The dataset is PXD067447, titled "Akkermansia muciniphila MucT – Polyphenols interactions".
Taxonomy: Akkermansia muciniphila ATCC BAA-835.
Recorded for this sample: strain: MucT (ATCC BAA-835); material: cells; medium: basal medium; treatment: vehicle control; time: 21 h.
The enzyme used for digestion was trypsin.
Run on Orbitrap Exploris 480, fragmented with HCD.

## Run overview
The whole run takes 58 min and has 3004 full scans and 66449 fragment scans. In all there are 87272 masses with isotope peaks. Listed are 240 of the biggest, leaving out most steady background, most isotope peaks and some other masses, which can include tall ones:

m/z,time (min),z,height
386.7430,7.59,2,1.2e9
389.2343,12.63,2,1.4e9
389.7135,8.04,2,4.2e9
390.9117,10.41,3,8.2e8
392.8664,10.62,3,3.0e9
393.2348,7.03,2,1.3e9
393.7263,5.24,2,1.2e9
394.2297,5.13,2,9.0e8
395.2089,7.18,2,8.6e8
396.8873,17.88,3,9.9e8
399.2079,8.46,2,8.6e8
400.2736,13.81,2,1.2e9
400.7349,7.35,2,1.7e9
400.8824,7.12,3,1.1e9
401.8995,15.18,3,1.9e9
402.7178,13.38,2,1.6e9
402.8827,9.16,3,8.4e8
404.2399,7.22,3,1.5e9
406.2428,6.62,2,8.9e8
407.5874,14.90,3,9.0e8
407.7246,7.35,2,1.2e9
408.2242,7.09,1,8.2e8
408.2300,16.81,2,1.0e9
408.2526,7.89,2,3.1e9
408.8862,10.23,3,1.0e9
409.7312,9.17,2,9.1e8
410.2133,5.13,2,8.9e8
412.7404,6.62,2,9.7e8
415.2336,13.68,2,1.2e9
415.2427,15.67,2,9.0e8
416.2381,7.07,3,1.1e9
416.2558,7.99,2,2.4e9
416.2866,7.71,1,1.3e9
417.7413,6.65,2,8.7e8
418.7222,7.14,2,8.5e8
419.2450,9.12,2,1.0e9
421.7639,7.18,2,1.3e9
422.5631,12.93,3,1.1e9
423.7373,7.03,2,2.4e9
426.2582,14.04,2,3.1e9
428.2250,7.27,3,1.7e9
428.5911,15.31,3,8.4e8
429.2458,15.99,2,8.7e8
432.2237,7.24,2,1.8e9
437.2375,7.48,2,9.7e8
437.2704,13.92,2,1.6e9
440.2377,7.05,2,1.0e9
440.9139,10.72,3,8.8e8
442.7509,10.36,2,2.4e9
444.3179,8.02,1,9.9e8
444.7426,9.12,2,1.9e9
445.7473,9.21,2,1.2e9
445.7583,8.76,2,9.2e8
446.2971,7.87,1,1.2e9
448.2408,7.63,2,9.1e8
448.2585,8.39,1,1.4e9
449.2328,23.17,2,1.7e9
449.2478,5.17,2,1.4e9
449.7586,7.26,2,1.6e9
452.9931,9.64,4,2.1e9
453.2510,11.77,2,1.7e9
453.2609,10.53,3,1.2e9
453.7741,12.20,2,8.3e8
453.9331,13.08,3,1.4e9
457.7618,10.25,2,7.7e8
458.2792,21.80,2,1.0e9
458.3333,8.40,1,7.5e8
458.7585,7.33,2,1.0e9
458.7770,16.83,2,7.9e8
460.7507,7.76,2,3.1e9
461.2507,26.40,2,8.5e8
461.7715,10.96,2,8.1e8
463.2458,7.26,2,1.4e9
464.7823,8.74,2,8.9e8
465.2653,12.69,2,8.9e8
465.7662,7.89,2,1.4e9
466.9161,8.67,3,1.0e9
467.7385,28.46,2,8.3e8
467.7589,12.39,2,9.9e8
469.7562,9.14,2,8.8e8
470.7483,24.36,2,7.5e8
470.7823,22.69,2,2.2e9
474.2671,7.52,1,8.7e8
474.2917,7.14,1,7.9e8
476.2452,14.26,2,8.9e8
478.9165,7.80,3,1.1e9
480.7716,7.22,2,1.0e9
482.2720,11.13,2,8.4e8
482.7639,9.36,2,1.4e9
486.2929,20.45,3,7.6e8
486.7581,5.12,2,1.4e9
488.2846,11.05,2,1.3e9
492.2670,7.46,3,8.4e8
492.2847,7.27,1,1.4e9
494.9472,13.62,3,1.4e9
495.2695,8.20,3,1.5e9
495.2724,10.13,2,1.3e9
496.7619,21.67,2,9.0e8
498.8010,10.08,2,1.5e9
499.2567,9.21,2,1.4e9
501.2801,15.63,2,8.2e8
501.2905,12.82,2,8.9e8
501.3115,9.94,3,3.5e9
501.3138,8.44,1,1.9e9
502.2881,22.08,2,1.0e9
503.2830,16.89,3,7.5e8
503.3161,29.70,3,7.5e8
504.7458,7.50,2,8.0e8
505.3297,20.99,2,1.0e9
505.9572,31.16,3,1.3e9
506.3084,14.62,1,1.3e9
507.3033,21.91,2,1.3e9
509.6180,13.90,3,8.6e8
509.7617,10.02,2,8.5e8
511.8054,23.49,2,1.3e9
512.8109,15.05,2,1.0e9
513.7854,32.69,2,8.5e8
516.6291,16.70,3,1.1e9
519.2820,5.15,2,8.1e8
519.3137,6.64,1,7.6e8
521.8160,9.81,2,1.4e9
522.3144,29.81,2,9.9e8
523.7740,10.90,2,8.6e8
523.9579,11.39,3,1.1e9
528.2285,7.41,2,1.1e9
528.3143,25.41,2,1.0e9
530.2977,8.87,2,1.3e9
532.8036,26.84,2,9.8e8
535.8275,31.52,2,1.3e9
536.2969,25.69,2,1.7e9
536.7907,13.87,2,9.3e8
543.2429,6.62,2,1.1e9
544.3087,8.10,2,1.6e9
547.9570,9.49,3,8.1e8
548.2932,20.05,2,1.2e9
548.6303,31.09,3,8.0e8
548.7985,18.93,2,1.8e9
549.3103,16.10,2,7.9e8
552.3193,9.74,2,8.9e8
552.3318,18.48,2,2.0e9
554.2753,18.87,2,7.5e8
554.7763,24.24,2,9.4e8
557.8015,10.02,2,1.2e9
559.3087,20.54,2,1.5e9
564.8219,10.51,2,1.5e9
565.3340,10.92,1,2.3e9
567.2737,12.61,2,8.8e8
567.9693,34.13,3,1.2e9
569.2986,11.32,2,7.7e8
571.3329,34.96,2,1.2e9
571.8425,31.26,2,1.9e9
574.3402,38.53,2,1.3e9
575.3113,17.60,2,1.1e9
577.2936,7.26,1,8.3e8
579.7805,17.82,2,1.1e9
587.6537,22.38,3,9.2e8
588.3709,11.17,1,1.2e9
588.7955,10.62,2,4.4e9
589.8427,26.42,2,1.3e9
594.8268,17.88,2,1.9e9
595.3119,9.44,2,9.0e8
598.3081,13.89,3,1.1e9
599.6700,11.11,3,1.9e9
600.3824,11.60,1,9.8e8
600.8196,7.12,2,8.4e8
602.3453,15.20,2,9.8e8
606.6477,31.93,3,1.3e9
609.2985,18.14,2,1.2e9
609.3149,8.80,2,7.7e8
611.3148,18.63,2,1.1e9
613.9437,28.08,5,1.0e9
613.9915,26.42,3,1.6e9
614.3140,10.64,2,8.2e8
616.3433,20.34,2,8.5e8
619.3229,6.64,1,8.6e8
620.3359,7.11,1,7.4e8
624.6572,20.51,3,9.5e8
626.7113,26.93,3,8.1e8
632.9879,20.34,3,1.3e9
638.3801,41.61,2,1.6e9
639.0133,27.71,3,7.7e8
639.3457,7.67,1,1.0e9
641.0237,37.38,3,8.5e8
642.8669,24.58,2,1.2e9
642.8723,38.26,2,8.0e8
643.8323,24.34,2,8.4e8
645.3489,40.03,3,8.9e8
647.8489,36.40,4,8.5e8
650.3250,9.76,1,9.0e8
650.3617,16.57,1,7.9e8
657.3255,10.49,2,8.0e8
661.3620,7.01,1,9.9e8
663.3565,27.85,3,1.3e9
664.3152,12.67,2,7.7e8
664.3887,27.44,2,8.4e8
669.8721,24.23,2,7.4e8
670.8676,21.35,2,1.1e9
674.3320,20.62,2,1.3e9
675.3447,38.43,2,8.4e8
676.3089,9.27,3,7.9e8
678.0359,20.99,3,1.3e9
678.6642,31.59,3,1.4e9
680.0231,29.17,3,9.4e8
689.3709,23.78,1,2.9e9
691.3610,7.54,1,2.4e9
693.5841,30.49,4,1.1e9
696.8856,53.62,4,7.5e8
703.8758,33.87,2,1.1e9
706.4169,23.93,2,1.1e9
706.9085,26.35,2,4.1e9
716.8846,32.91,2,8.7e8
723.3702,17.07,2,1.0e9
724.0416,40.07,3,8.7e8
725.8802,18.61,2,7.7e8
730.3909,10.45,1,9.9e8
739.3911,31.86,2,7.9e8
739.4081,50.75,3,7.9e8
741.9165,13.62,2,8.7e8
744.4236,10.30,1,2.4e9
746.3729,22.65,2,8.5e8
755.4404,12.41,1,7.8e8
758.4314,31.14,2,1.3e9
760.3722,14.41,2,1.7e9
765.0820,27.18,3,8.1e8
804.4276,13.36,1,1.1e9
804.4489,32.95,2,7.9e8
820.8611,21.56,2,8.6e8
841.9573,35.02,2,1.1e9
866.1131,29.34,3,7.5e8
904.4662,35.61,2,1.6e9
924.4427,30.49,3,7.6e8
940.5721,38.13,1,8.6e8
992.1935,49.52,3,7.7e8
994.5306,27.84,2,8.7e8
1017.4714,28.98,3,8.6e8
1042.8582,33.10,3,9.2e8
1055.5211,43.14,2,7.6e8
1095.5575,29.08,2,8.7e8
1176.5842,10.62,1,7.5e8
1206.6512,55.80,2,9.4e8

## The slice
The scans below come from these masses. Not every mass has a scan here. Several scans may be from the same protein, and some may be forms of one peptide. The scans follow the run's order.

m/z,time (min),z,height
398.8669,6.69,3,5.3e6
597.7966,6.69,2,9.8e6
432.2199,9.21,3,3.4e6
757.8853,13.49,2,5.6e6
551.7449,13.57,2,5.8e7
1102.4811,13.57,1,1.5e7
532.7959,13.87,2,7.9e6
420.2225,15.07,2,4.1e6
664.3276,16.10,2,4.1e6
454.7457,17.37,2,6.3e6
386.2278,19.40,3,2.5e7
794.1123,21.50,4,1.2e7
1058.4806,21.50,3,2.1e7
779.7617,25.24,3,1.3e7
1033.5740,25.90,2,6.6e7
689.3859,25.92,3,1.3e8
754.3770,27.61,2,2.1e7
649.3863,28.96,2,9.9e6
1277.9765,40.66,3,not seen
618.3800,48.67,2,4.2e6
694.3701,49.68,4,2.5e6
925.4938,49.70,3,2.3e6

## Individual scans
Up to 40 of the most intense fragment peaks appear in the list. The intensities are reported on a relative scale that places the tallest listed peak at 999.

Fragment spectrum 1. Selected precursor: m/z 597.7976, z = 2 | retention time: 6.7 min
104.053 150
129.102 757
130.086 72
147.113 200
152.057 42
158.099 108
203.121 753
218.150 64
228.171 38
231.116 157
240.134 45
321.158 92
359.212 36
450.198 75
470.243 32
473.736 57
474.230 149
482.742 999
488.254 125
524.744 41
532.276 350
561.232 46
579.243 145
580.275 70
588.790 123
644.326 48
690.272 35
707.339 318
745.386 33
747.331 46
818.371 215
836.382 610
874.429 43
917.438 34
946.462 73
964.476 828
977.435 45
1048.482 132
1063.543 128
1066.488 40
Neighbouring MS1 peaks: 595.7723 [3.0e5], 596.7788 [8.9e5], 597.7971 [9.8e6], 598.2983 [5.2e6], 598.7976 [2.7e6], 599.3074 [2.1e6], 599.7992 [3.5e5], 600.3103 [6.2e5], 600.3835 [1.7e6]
Best match: MVKEKEECAK, almost certain
What each peak is:
147.11: y1 +K
218.15: y2 +A
321.16: y3 +C
450.20: y4 +E
579.24: y5 +E
707.34: y6 +K
836.38: y7 +E
964.48: y8 +K
482.74: y8++
1063.54: y9 +V
532.28: y9++
231.12: b2 +MV
359.21: b3 +K
488.25: b4 +E
745.39: b6 +KE
874.43: b7 +E
977.44: b8 +C
1048.48: b9 +A
524.74: b9++
129.10: y1-H2O
130.09: y1-NH3
561.23: y5-H2O
818.37: y7-H2O
946.46: y8-H2O
473.74: y8-H2O++
474.23: y8-NH3++
470.24: b4-H2O
203.12: a2
588.79: parent-H2O++
228.17: internal VK
104.05: imm(M)

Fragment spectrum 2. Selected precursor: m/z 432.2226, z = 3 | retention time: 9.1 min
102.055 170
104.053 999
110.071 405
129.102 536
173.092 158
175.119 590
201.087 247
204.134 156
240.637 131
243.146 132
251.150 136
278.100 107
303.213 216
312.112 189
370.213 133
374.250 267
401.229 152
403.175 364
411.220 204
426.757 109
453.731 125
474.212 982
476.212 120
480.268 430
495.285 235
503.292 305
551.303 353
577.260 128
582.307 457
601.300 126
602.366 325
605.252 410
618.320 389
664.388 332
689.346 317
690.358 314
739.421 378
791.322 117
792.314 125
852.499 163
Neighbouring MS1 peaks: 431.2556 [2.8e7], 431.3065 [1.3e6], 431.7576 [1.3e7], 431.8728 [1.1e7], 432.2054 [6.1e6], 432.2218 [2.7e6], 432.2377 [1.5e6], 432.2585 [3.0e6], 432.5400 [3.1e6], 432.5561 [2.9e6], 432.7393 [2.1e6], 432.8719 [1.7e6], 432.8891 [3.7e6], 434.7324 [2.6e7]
Best match: MC(pam)HLHGLEKR, highly likely
What each peak is:
175.12: y1 +R
303.21: y2 +K
602.37: y5 +GLE
739.42: y6 +H
370.21: y6++
852.50: y7 +L
426.76: y7++
495.29: y8++ +H
582.31: y9++ +C(pam)
278.10: a2
102.06: imm(E)
104.05: imm(M)
110.07: imm(H)

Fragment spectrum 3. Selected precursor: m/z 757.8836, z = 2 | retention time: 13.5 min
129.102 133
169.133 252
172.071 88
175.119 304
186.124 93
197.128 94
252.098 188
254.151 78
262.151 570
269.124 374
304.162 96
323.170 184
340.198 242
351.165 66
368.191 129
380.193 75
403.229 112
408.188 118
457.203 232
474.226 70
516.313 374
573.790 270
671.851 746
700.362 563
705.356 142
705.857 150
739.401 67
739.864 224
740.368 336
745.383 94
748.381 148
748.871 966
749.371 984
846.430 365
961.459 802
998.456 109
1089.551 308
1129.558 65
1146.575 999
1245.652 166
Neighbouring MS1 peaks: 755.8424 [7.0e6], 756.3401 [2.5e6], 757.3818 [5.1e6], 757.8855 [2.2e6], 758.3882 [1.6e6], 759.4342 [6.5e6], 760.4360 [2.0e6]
Best match: NGPVGKDTNDLVER via the M+1 peak, highly likely
What each peak is:
175.12: y1 +R
304.16: y2 +E
403.23: y3 +V
516.31: y4 +L
745.38: y6 +ND
846.43: y7 +T
961.46: y8 +D
1089.55: y9 +K
1146.58: y10 +G
573.79: y10++
1245.65: y11 +V
671.85: y12++ +P
700.36: y13++ +G
172.07: b2 +NG
269.12: b3 +P
368.19: b4 +V
998.46: b10
252.10: b3-NH3
351.17: b4-NH3
408.19: b5-NH3
340.20: a4
748.38: parent-H2O++
748.87: parent-NH3++
169.13: internal PV-CO
186.12: internal GK
197.13: internal PV
254.15: internal GPV
749.37: parent-NH3++ isotope

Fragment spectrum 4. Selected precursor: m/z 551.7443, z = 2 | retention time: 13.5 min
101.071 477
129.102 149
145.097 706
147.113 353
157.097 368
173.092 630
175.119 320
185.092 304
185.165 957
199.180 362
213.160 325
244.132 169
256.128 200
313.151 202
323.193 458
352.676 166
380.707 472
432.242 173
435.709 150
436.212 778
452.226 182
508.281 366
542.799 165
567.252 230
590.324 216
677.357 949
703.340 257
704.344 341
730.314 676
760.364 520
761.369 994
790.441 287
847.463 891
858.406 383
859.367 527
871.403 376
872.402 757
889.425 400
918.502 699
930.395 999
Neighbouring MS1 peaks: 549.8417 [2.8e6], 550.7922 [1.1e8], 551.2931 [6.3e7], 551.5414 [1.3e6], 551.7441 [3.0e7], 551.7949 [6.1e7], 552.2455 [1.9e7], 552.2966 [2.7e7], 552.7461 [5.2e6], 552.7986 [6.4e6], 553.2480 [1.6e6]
Best match: TAAEYDNYR, almost certain
What each peak is:
175.12: y1 +R
452.23: y3 +NY
567.25: y4 +D
730.31: y5 +Y
859.37: y6 +E
930.40: y7 +A
173.09: b2 +TA
244.13: b3 +A
145.10: a2

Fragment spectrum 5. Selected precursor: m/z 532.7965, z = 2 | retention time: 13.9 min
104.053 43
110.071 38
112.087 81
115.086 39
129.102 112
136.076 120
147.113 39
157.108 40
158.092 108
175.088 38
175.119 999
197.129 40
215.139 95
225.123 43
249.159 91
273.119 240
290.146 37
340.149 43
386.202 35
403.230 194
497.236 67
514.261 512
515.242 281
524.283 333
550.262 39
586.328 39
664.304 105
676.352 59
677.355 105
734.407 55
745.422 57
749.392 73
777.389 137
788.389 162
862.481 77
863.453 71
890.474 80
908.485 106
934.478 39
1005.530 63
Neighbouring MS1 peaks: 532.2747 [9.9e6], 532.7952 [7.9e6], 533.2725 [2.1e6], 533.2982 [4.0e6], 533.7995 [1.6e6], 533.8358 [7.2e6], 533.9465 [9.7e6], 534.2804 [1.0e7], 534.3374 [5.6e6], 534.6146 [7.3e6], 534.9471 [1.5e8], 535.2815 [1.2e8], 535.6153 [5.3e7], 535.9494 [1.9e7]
Best match: RYTENIIR, almost certain
What each peak is:
175.12: y1 +R
745.42: y6
908.49: y7 +Y
550.26: b4
664.30: b5 +N
777.39: b6 +I
890.47: b7 +I
157.11: y1-H2O
158.09: y1-NH3
749.39: a6
862.48: a7
524.28: parent-NH3++
112.09: imm(R-NH3)
136.08: imm(Y)

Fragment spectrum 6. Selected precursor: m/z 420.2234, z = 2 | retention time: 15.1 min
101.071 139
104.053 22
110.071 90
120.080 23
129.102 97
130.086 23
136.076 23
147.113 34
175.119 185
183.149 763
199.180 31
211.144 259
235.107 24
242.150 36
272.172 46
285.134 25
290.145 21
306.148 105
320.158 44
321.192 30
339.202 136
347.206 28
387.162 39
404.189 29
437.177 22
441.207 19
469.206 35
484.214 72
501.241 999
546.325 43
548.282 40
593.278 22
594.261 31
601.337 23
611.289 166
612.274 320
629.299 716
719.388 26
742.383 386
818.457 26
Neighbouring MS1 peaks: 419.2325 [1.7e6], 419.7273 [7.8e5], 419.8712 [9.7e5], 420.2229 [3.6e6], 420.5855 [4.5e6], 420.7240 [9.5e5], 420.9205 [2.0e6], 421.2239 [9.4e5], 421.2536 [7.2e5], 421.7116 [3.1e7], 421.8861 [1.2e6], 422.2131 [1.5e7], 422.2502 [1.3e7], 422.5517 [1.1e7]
Best match: PIQPNDR, almost certain
What each peak is:
175.12: y1 +R
290.15: y2 +D
404.19: y3 +N
501.24: y4 +P
629.30: y5 +Q
742.38: y6 +I
211.14: b2 +PI
339.20: b3 +Q
387.16: y3-NH3
484.21: y4-NH3
611.29: y5-H2O
612.27: y5-NH3
306.15: y5-H2O++
321.19: b3-H2O
183.15: a2
242.15: internal IQ
101.07: imm(Q)

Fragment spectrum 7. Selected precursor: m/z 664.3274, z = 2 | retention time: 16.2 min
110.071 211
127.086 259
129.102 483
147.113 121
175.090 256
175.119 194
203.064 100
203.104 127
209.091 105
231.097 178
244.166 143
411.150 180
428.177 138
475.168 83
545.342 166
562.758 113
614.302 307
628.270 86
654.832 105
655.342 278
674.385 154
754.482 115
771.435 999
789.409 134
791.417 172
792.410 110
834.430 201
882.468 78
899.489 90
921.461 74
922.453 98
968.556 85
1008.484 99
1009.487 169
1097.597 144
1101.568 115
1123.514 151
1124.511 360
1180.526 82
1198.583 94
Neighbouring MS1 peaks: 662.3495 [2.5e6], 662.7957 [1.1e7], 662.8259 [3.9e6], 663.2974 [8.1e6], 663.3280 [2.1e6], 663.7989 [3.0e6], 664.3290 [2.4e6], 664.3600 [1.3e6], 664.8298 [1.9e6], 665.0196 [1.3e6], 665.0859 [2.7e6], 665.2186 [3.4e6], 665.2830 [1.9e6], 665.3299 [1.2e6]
Best match: EPSDQPEGTVLR, almost certain
What each peak is:
175.12: y1 +R
545.34: y5
674.39: y6 +E
771.44: y7 +P
899.49: y8 +Q
1101.57: y10 +SD
1198.58: y11 +P
882.47: y8-NH3
209.09: b2-H2O
411.15: b4-H2O
428.18: internal PSDQ

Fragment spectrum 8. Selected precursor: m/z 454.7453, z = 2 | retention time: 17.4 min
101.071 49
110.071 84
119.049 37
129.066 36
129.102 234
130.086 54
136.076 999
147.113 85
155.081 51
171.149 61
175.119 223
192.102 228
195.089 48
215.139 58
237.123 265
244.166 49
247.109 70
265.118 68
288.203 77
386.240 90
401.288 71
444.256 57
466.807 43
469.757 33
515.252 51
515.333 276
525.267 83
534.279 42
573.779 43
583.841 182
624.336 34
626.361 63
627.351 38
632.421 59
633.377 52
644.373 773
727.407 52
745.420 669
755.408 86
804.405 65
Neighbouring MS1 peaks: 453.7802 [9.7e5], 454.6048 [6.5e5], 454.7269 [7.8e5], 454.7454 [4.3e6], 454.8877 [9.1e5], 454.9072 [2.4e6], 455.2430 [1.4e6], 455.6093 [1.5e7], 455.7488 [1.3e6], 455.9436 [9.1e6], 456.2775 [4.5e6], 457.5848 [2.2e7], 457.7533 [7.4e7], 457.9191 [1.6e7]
Best match: YTENIIR, almost certain
What each peak is:
175.12: y1 +R
288.20: y2 +I
401.29: y3 +I
515.33: y4 +N
644.37: y5 +E
745.42: y6 +T
265.12: b2 +YT
626.36: y5-H2O
627.35: y5-NH3
727.41: y6-H2O
247.11: b2-H2O
237.12: a2
136.08: imm(Y)

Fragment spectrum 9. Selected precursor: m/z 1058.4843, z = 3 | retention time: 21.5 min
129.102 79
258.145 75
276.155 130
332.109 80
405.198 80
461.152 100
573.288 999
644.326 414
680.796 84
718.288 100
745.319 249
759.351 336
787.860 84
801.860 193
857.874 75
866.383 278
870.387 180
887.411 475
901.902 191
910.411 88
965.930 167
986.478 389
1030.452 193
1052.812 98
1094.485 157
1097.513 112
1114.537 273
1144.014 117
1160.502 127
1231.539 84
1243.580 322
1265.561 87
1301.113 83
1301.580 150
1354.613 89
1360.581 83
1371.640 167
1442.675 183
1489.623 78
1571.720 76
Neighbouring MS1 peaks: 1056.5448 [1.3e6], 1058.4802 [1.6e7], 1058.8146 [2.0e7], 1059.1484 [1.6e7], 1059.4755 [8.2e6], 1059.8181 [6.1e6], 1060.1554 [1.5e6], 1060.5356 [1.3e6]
Best match: SDEEKEKNAEAEELEAQEQVQDAPAEEK, almost certain
What each peak is:
276.16: y2 +EK
405.20: y3 +E
573.29: y5 +PA
644.33: y6 +A
759.35: y7 +D
887.41: y8 +Q
986.48: y9 +V
1114.54: y10 +Q
1243.58: y11 +E
1371.64: y12 +Q
1442.68: y13 +A
1571.72: y14 +E
332.11: b3 +SDE
461.15: b4 +E
718.29: b6 +KE
1160.50: b10
1231.54: b11 +A
1360.58: b12 +E
680.80: b12++
1489.62: b13 +E
745.32: b13++
801.86: b14++ +L
866.38: b15++ +E
901.90: b16++ +A
965.93: b17++ +Q
1030.45: b18++ +E
1094.49: b19++ +Q
1144.01: b20++ +V
1265.56: b22++ +QD
129.10: y1-H2O
258.15: y2-H2O
870.39: y8-NH3
1097.51: y10-NH3
1354.61: y12-NH3
857.87: b15-NH3++
1052.81: parent-NH3+++

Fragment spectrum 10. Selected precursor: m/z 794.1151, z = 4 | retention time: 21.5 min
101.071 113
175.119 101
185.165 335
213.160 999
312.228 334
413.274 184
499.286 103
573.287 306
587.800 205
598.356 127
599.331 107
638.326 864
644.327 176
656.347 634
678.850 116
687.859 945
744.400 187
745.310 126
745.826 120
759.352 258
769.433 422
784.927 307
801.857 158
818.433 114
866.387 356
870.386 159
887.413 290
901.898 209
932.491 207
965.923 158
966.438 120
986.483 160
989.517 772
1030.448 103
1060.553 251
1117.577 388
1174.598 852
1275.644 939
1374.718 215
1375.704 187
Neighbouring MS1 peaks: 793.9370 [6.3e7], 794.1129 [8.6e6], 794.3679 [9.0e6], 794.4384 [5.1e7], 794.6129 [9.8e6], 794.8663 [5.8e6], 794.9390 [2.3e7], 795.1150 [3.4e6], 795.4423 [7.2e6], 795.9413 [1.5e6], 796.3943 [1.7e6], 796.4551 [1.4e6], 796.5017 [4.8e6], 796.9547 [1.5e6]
Same neutral mass as scan 9, in a different charge state and at about the same time. Recurring here: that scan's b16++, b17++, b18++, y5, y6, y7, y8 and y9.
Best match: SDEEKEKNAEAEELEAQEQVQDAPAEEK, highly likely
What each peak is:
573.29: y5
644.33: y6 +A
759.35: y7 +D
887.41: y8 +Q
986.48: y9 +V
745.31: b13++
801.86: b14++ +L
866.39: b15++ +E
901.90: b16++ +A
965.92: b17++ +Q
1030.45: b18++ +E
870.39: y8-NH3
101.07: imm(Q)
Probable second peptide in the scan: VLVTGGAGYIGSHTVR [z=2] - y1 175.12, b2 213.16, b3 312.23, b4 413.27, b7 598.36, y6 656.35, y7 769.43, b9 818.43, y8 932.49, y9 989.52, y10 1060.55, y11 1117.58, y12 1174.60, y13 1275.64, y14 1374.72

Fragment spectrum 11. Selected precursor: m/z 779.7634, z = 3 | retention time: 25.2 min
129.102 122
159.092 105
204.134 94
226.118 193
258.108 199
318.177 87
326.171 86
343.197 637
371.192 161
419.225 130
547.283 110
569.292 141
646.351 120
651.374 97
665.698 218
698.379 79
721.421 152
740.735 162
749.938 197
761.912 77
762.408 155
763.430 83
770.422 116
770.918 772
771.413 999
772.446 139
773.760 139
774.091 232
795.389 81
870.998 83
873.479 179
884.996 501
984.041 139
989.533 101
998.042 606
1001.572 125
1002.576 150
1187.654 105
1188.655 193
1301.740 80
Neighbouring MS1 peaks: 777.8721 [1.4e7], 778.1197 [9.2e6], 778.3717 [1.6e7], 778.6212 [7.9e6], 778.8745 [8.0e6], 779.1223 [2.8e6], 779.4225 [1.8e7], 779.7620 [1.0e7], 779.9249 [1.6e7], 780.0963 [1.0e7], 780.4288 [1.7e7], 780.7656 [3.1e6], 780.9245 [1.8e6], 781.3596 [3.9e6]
Best match: DRLLRPANVVVAHTPEPEPQV, about even
What each peak is:
343.20: y3 +PQV
569.29: y5 +PE
795.39: y7 +PE
721.42: b13++
885.00: b16++ +TPE
998.04: b18++ +PE
326.17: y3-NH3
763.43: b14-NH3++
989.53: b18-NH3++
773.76: parent-H2O+++
774.09: parent-NH3+++
Probable second peptide in the scan: QEIWKNIVQTNGK [z=2] - y2 204.13, b2 258.11, y3 318.18, b3 371.19, y4 419.23, y5 547.28, y6 646.35, y8 873.48, y9 1001.57, y10 1187.65

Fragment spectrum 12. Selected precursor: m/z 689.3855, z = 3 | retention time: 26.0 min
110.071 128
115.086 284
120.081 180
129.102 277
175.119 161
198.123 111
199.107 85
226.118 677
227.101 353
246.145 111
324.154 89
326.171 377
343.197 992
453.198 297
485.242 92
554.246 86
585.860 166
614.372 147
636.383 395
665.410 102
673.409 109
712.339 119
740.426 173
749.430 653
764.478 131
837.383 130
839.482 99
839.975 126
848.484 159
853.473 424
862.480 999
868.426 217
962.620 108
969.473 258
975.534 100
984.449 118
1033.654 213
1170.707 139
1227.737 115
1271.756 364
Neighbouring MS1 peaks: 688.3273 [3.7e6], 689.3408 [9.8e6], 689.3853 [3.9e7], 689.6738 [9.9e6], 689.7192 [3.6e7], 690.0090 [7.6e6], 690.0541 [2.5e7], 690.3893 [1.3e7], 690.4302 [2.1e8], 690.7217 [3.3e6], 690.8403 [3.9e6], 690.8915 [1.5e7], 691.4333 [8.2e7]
Best match: LLRPANVVVAHTPEPEPQV, almost certain
What each peak is:
246.15: y2 +QV
343.20: y3 +P
665.41: b6
764.48: b7 +V
962.62: b9 +VV
1033.65: b10 +A
1170.71: b11 +H
585.86: b11++
1271.76: b12 +T
636.38: b12++
749.43: b14++ +PE
862.48: b16++ +PE
326.17: y3-NH3
740.43: b14-H2O++
853.47: b16-H2O++
198.12: internal PQ-CO
199.11: internal TP
226.12: internal PQ
227.10: internal PE
324.15: internal PEP
453.20: internal PEPE
110.07: imm(H)
Probable second peptide in the scan: MKGEEVYFLTGVDQHGQK [z=3] - y6 712.34, b7 837.38, y8 868.43, y9 969.47, b8 984.45

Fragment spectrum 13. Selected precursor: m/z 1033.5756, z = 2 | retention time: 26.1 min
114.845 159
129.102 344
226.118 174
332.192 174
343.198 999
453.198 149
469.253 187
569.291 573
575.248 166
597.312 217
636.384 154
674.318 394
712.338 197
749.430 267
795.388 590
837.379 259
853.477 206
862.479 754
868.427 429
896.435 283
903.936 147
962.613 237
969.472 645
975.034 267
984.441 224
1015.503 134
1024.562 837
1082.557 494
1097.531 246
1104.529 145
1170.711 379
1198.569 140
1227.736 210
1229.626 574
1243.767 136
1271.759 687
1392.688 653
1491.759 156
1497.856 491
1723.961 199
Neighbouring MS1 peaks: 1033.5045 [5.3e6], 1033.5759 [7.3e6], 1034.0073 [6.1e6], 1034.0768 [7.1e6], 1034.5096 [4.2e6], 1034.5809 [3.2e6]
The same neutral mass as scan 12, at another charge and at about the same time. Recurring here: that scan's b9, b11, b12, b12++, b14++, b16++ and y3.
Best match: LLRPANVVVAHTPEPEPQV, highly likely
What each peak is:
343.20: y3 +PQV
569.29: y5 +PE
795.39: y7 +PE
896.44: y8 +T
1104.53: y10 +AH
962.61: b9
1170.71: b11 +AH
1271.76: b12 +T
636.38: b12++
1497.86: b14 +PE
749.43: b14++
1723.96: b16 +PE
862.48: b16++
975.03: b18++ +PQ
853.48: b16-H2O++
1243.77: a12
1024.56: parent-H2O++
226.12: internal PQ
453.20: internal PEPE
Probable second peptide in the scan: MKGEEVYFLTGVDQHGQK [z=2] - y3 332.19, y4 469.25, b5 575.25, y5 597.31, b6 674.32, y6 712.34, b7 837.38, y8 868.43, y9 969.47, y10 1082.56, b9 1097.53, y11 1229.63, y12 1392.69, y13 1491.76

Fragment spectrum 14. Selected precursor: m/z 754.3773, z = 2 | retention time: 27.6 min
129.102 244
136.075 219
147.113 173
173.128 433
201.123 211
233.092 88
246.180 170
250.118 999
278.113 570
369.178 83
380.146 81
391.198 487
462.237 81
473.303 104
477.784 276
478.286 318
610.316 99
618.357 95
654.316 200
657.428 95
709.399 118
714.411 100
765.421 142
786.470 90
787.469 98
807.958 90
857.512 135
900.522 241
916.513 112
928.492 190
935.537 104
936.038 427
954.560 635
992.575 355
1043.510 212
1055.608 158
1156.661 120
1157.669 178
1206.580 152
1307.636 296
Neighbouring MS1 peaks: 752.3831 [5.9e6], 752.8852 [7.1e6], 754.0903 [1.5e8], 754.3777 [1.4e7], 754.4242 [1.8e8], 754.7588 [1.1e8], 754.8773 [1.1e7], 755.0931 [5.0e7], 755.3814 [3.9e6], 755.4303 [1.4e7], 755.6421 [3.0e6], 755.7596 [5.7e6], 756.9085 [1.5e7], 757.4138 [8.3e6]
Best match: TVTYDYFSIKDR, almost certain
What each peak is:
618.36: y5
765.42: y6 +F
928.49: y7 +Y
1043.51: y8 +D
1206.58: y9 +Y
1307.64: y10 +T
654.32: y10++
201.12: b2 +TV
173.13: a2
380.15: internal TYD
136.08: imm(Y)
Probable second peptide in the scan: NYLAGKLTDKTTPAEALQVVK [z=3] - y1 147.11, y2 246.18, b2 278.11, b3 391.20, b4 462.24, y6 657.43, y7 786.47, y8 857.51, y9 954.56, y10 1055.61, y11 1156.66

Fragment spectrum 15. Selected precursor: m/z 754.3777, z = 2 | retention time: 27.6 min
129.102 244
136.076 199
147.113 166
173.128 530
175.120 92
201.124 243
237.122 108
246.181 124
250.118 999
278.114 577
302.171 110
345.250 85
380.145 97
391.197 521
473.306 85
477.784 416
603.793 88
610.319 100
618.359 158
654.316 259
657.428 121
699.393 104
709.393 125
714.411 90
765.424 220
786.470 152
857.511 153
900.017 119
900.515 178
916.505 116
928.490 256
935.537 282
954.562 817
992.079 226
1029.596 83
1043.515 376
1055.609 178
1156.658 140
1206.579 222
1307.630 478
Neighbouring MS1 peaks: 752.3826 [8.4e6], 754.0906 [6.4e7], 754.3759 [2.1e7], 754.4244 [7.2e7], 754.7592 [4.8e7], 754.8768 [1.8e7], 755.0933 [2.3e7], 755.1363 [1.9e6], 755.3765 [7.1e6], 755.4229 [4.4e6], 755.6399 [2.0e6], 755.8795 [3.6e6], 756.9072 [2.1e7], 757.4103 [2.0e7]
Same precursor as scan 14 and at about the same time. Shared peaks include that scan's b2, y5, y6, y7, y8, y9, y10 and y10++.
Best match: TVTYDYFSIKDR, almost certain
What each peak is:
175.12: y1 +R
618.36: y5
765.42: y6 +F
928.49: y7 +Y
1043.52: y8 +D
1206.58: y9 +Y
603.79: y9++
1307.63: y10 +T
654.32: y10++
201.12: b2 +TV
302.17: b3 +T
173.13: a2
380.15: internal TYD
136.08: imm(Y)
Probable second peptide in the scan: NYLAGKLTDKTTPAEALQVVK [z=3] - y1 147.11, y2 246.18, b2 278.11, y3 345.25, b3 391.20, y4 473.31, y6 657.43, y7 786.47, y8 857.51, y9 954.56, y10 1055.61, y11 1156.66

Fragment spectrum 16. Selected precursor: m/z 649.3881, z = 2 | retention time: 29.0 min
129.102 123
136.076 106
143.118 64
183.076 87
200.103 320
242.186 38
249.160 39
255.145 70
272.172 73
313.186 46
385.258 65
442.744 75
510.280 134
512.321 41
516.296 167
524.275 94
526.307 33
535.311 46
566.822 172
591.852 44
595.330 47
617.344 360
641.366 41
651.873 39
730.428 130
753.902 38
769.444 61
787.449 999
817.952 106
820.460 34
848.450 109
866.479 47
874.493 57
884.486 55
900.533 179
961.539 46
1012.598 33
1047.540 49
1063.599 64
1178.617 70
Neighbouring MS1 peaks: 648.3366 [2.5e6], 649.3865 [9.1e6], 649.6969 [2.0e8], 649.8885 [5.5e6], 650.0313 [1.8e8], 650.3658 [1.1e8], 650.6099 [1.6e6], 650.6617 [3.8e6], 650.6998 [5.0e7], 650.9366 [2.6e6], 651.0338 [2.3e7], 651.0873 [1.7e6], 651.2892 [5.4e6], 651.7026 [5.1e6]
Best match: GIFEGRPAKLLP, about even
What each peak is:
535.31: b10++
591.85: b11++ +L
526.31: b10-H2O++
143.12: a2
Probable second peptide in the scan: AQLKAEKDYIGLTMLPR [z=3] - b2 200.10, y2 272.17, b3 313.19, y3 385.26, b5 512.32, y4 516.30, y5 617.34, b6 641.37, y6 730.43, y7 787.45, b8 884.49, y8 900.53, b9 1047.54, y9 1063.60, y10 1178.62

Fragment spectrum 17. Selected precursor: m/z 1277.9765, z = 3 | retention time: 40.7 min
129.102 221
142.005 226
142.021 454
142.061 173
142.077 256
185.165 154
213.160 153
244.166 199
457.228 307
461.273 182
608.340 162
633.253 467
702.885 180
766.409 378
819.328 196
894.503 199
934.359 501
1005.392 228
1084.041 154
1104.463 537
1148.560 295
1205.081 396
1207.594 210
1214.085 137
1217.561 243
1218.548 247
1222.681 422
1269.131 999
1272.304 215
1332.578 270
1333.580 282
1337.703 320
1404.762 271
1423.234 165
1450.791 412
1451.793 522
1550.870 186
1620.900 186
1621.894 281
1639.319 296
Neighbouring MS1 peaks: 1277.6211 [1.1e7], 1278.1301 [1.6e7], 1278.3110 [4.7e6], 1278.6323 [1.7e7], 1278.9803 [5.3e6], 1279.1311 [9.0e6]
Best match: unidentified
Part of the spectrum fits: MKEEDWDAVLDTNLKSAFNTVK [z=2] - y4 461.27, y5 608.34, b5 633.25, y7 766.41, b6 819.33, y8 894.50, b7 934.36, b8 1005.39, b9 1104.46, y11 1222.68, b11 1332.58, y12 1337.70, y13 1450.79, y15 1620.90

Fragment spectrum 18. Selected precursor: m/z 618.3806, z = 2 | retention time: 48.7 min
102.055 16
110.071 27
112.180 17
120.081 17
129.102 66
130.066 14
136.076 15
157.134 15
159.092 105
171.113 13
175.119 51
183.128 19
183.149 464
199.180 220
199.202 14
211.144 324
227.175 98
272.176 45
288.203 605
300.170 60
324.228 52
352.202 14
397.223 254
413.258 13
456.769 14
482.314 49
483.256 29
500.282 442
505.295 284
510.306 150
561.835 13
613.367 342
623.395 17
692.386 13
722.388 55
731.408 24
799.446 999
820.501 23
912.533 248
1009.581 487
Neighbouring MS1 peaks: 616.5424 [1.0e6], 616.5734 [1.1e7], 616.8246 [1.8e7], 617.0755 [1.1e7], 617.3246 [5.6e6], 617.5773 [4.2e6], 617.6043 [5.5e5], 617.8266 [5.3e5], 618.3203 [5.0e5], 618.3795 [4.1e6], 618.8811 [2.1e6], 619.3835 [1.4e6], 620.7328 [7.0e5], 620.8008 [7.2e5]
Best match: LLPLWLPDIR, almost certain
What each peak is:
175.12: y1 +R
288.20: y2 +I
500.28: y4 +PD
613.37: y5 +L
799.45: y6 +W
912.53: y7 +L
456.77: y7++
1009.58: y8 +P
505.30: y8++
561.84: y9++ +L
227.18: b2 +LL
324.23: b3 +P
623.40: b5 +LW
483.26: y4-NH3
199.18: a2
183.15: internal LP-CO
211.14: internal LP
272.18: internal LW-CO
300.17: internal LW
397.22: internal PLW
413.26: internal LWL
510.31: internal LPLW
722.39: internal PLWLPD
159.09: imm(W)

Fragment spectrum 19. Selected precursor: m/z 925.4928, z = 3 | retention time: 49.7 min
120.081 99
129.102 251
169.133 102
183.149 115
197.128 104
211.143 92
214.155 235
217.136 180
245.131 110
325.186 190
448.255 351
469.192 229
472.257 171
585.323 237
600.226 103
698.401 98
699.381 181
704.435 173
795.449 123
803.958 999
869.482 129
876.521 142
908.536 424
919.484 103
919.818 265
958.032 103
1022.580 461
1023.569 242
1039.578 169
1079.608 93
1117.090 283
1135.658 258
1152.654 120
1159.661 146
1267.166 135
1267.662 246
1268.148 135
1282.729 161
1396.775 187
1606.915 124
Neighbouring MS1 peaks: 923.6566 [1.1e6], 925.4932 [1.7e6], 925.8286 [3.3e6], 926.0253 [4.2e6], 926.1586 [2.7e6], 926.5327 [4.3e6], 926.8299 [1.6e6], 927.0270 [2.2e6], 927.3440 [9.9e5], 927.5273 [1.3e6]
Best match: QIEDMLMAAYKKAELYTAPTFLVK, highly likely
What each peak is:
704.44: y6
876.52: y8 +TA
1039.58: y9 +Y
1152.65: y10 +L
1079.61: y19++
1267.17: y22++ +EDM
129.10: y1-H2O
1135.66: y10-NH3
469.19: b4-NH3
600.23: b5-NH3
214.16: a2
919.48: parent-H2O+++
919.82: parent-NH3+++
120.08: imm(F)
1267.66: y22++ isotope
Probable second peptide in the scan: IMPLNFINPILHPFGK [z=2] - b2 245.13, y4 448.26, y6 698.40, y8 908.54, y9 1022.58, y11 1282.73, y12 1396.78, y14 1606.92

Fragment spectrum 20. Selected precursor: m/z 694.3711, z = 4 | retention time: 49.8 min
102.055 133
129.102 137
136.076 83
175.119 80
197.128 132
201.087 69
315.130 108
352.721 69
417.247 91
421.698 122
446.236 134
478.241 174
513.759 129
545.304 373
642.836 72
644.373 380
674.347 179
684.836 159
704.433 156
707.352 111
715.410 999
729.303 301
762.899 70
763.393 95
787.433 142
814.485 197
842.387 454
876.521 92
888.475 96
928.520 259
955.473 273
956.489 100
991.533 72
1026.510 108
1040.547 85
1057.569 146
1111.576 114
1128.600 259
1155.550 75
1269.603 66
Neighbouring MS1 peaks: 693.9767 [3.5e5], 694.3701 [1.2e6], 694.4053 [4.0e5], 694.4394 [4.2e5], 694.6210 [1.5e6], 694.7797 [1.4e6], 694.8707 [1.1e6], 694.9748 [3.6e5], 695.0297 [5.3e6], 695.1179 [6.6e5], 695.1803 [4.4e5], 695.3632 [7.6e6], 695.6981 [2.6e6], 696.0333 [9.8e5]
Best match: QIEDMLMAAYKKAELYTAPTFLVK, about even
What each peak is:
704.43: y6
352.72: y6++
876.52: y8 +TA
129.10: y1-H2O
102.06: imm(E)
136.08: imm(Y)
Probable second peptide in the scan: SPETDAQLIAENVAVQLER [z=3] - y1 175.12, y3 417.25, y4 545.30, y5 644.37, y6 715.41, b7 729.30, b8 842.39, y8 928.52, b9 955.47, b10 1026.51, y9 1057.57, y10 1128.60, b11 1155.55, b12 1269.60

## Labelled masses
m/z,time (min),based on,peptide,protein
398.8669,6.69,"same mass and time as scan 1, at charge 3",MVKEKEECAK,grpE
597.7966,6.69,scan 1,MVKEKEECAK,grpE
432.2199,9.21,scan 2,MC(pam)HLHGLEKR,Xylose isomerase domain protein TIM barrel (B2UM53)
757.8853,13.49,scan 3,NGPVGKDTNDLVER via the M+1 peak,Tat (Twin-arginine translocation) pathway signal sequence (A0AAX0WHT1)
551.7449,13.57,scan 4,TAAEYDNYR,grpE
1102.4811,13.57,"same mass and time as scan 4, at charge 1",TAAEYDNYR,grpE
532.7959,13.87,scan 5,RYTENIIR,Xylose isomerase domain protein TIM barrel (B2UM53)
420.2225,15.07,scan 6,PIQPNDR,Polysaccharide export protein (B2UKW4)
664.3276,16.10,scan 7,EPSDQPEGTVLR,grpE
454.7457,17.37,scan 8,YTENIIR,Xylose isomerase domain protein TIM barrel (B2UM53)
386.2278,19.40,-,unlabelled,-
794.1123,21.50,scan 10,SDEEKEKNAEAEELEAQEQVQDAPAEEK,grpE
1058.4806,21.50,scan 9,SDEEKEKNAEAEELEAQEQVQDAPAEEK,grpE
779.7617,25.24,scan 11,DRLLRPANVVVAHTPEPEPQV (uncertain),"grpE, if the peptide is right"
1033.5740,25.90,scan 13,LLRPANVVVAHTPEPEPQV,grpE
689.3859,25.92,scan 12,LLRPANVVVAHTPEPEPQV,grpE
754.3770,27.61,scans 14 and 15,TVTYDYFSIKDR,Polysaccharide export protein (B2UKW4)
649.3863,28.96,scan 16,GIFEGRPAKLLP (uncertain),"Polysaccharide export protein (B2UKW4), if the peptide is right"
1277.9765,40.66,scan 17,unlabelled,-
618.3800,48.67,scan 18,LLPLWLPDIR,Xylose isomerase domain protein TIM barrel (B2UM53)
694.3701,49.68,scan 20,QIEDMLMAAYKKAELYTAPTFLVK (uncertain),"Polysaccharide export protein (B2UKW4), if the peptide is right"
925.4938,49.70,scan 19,QIEDMLMAAYKKAELYTAPTFLVK,Polysaccharide export protein (B2UKW4)

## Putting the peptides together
- Scans 1, 4, 7, 9, 10, 12 and 13: 5 peptides of Protein GrpE (grpE, B2UL08). These scans cover residues 2-29, 49-57, 60-69, 143-154 and 166-184 of its 184 residues. Scan 11 may belong here too.
- Scans 2, 5, 8 and 18: 4 peptides of Xylose isomerase domain protein TIM barrel (Amuc_1679, B2UM53). These scans cover residues 91-98 and 195-214 of its 271 residues.
- Scans 6, 14, 15 and 19: 3 peptides of Polysaccharide export protein (Amuc_1414, B2UKW4). These scans cover residues 81-104, 163-174 and 177-183 of its 201 residues. Scans 16 and 20 may belong here too.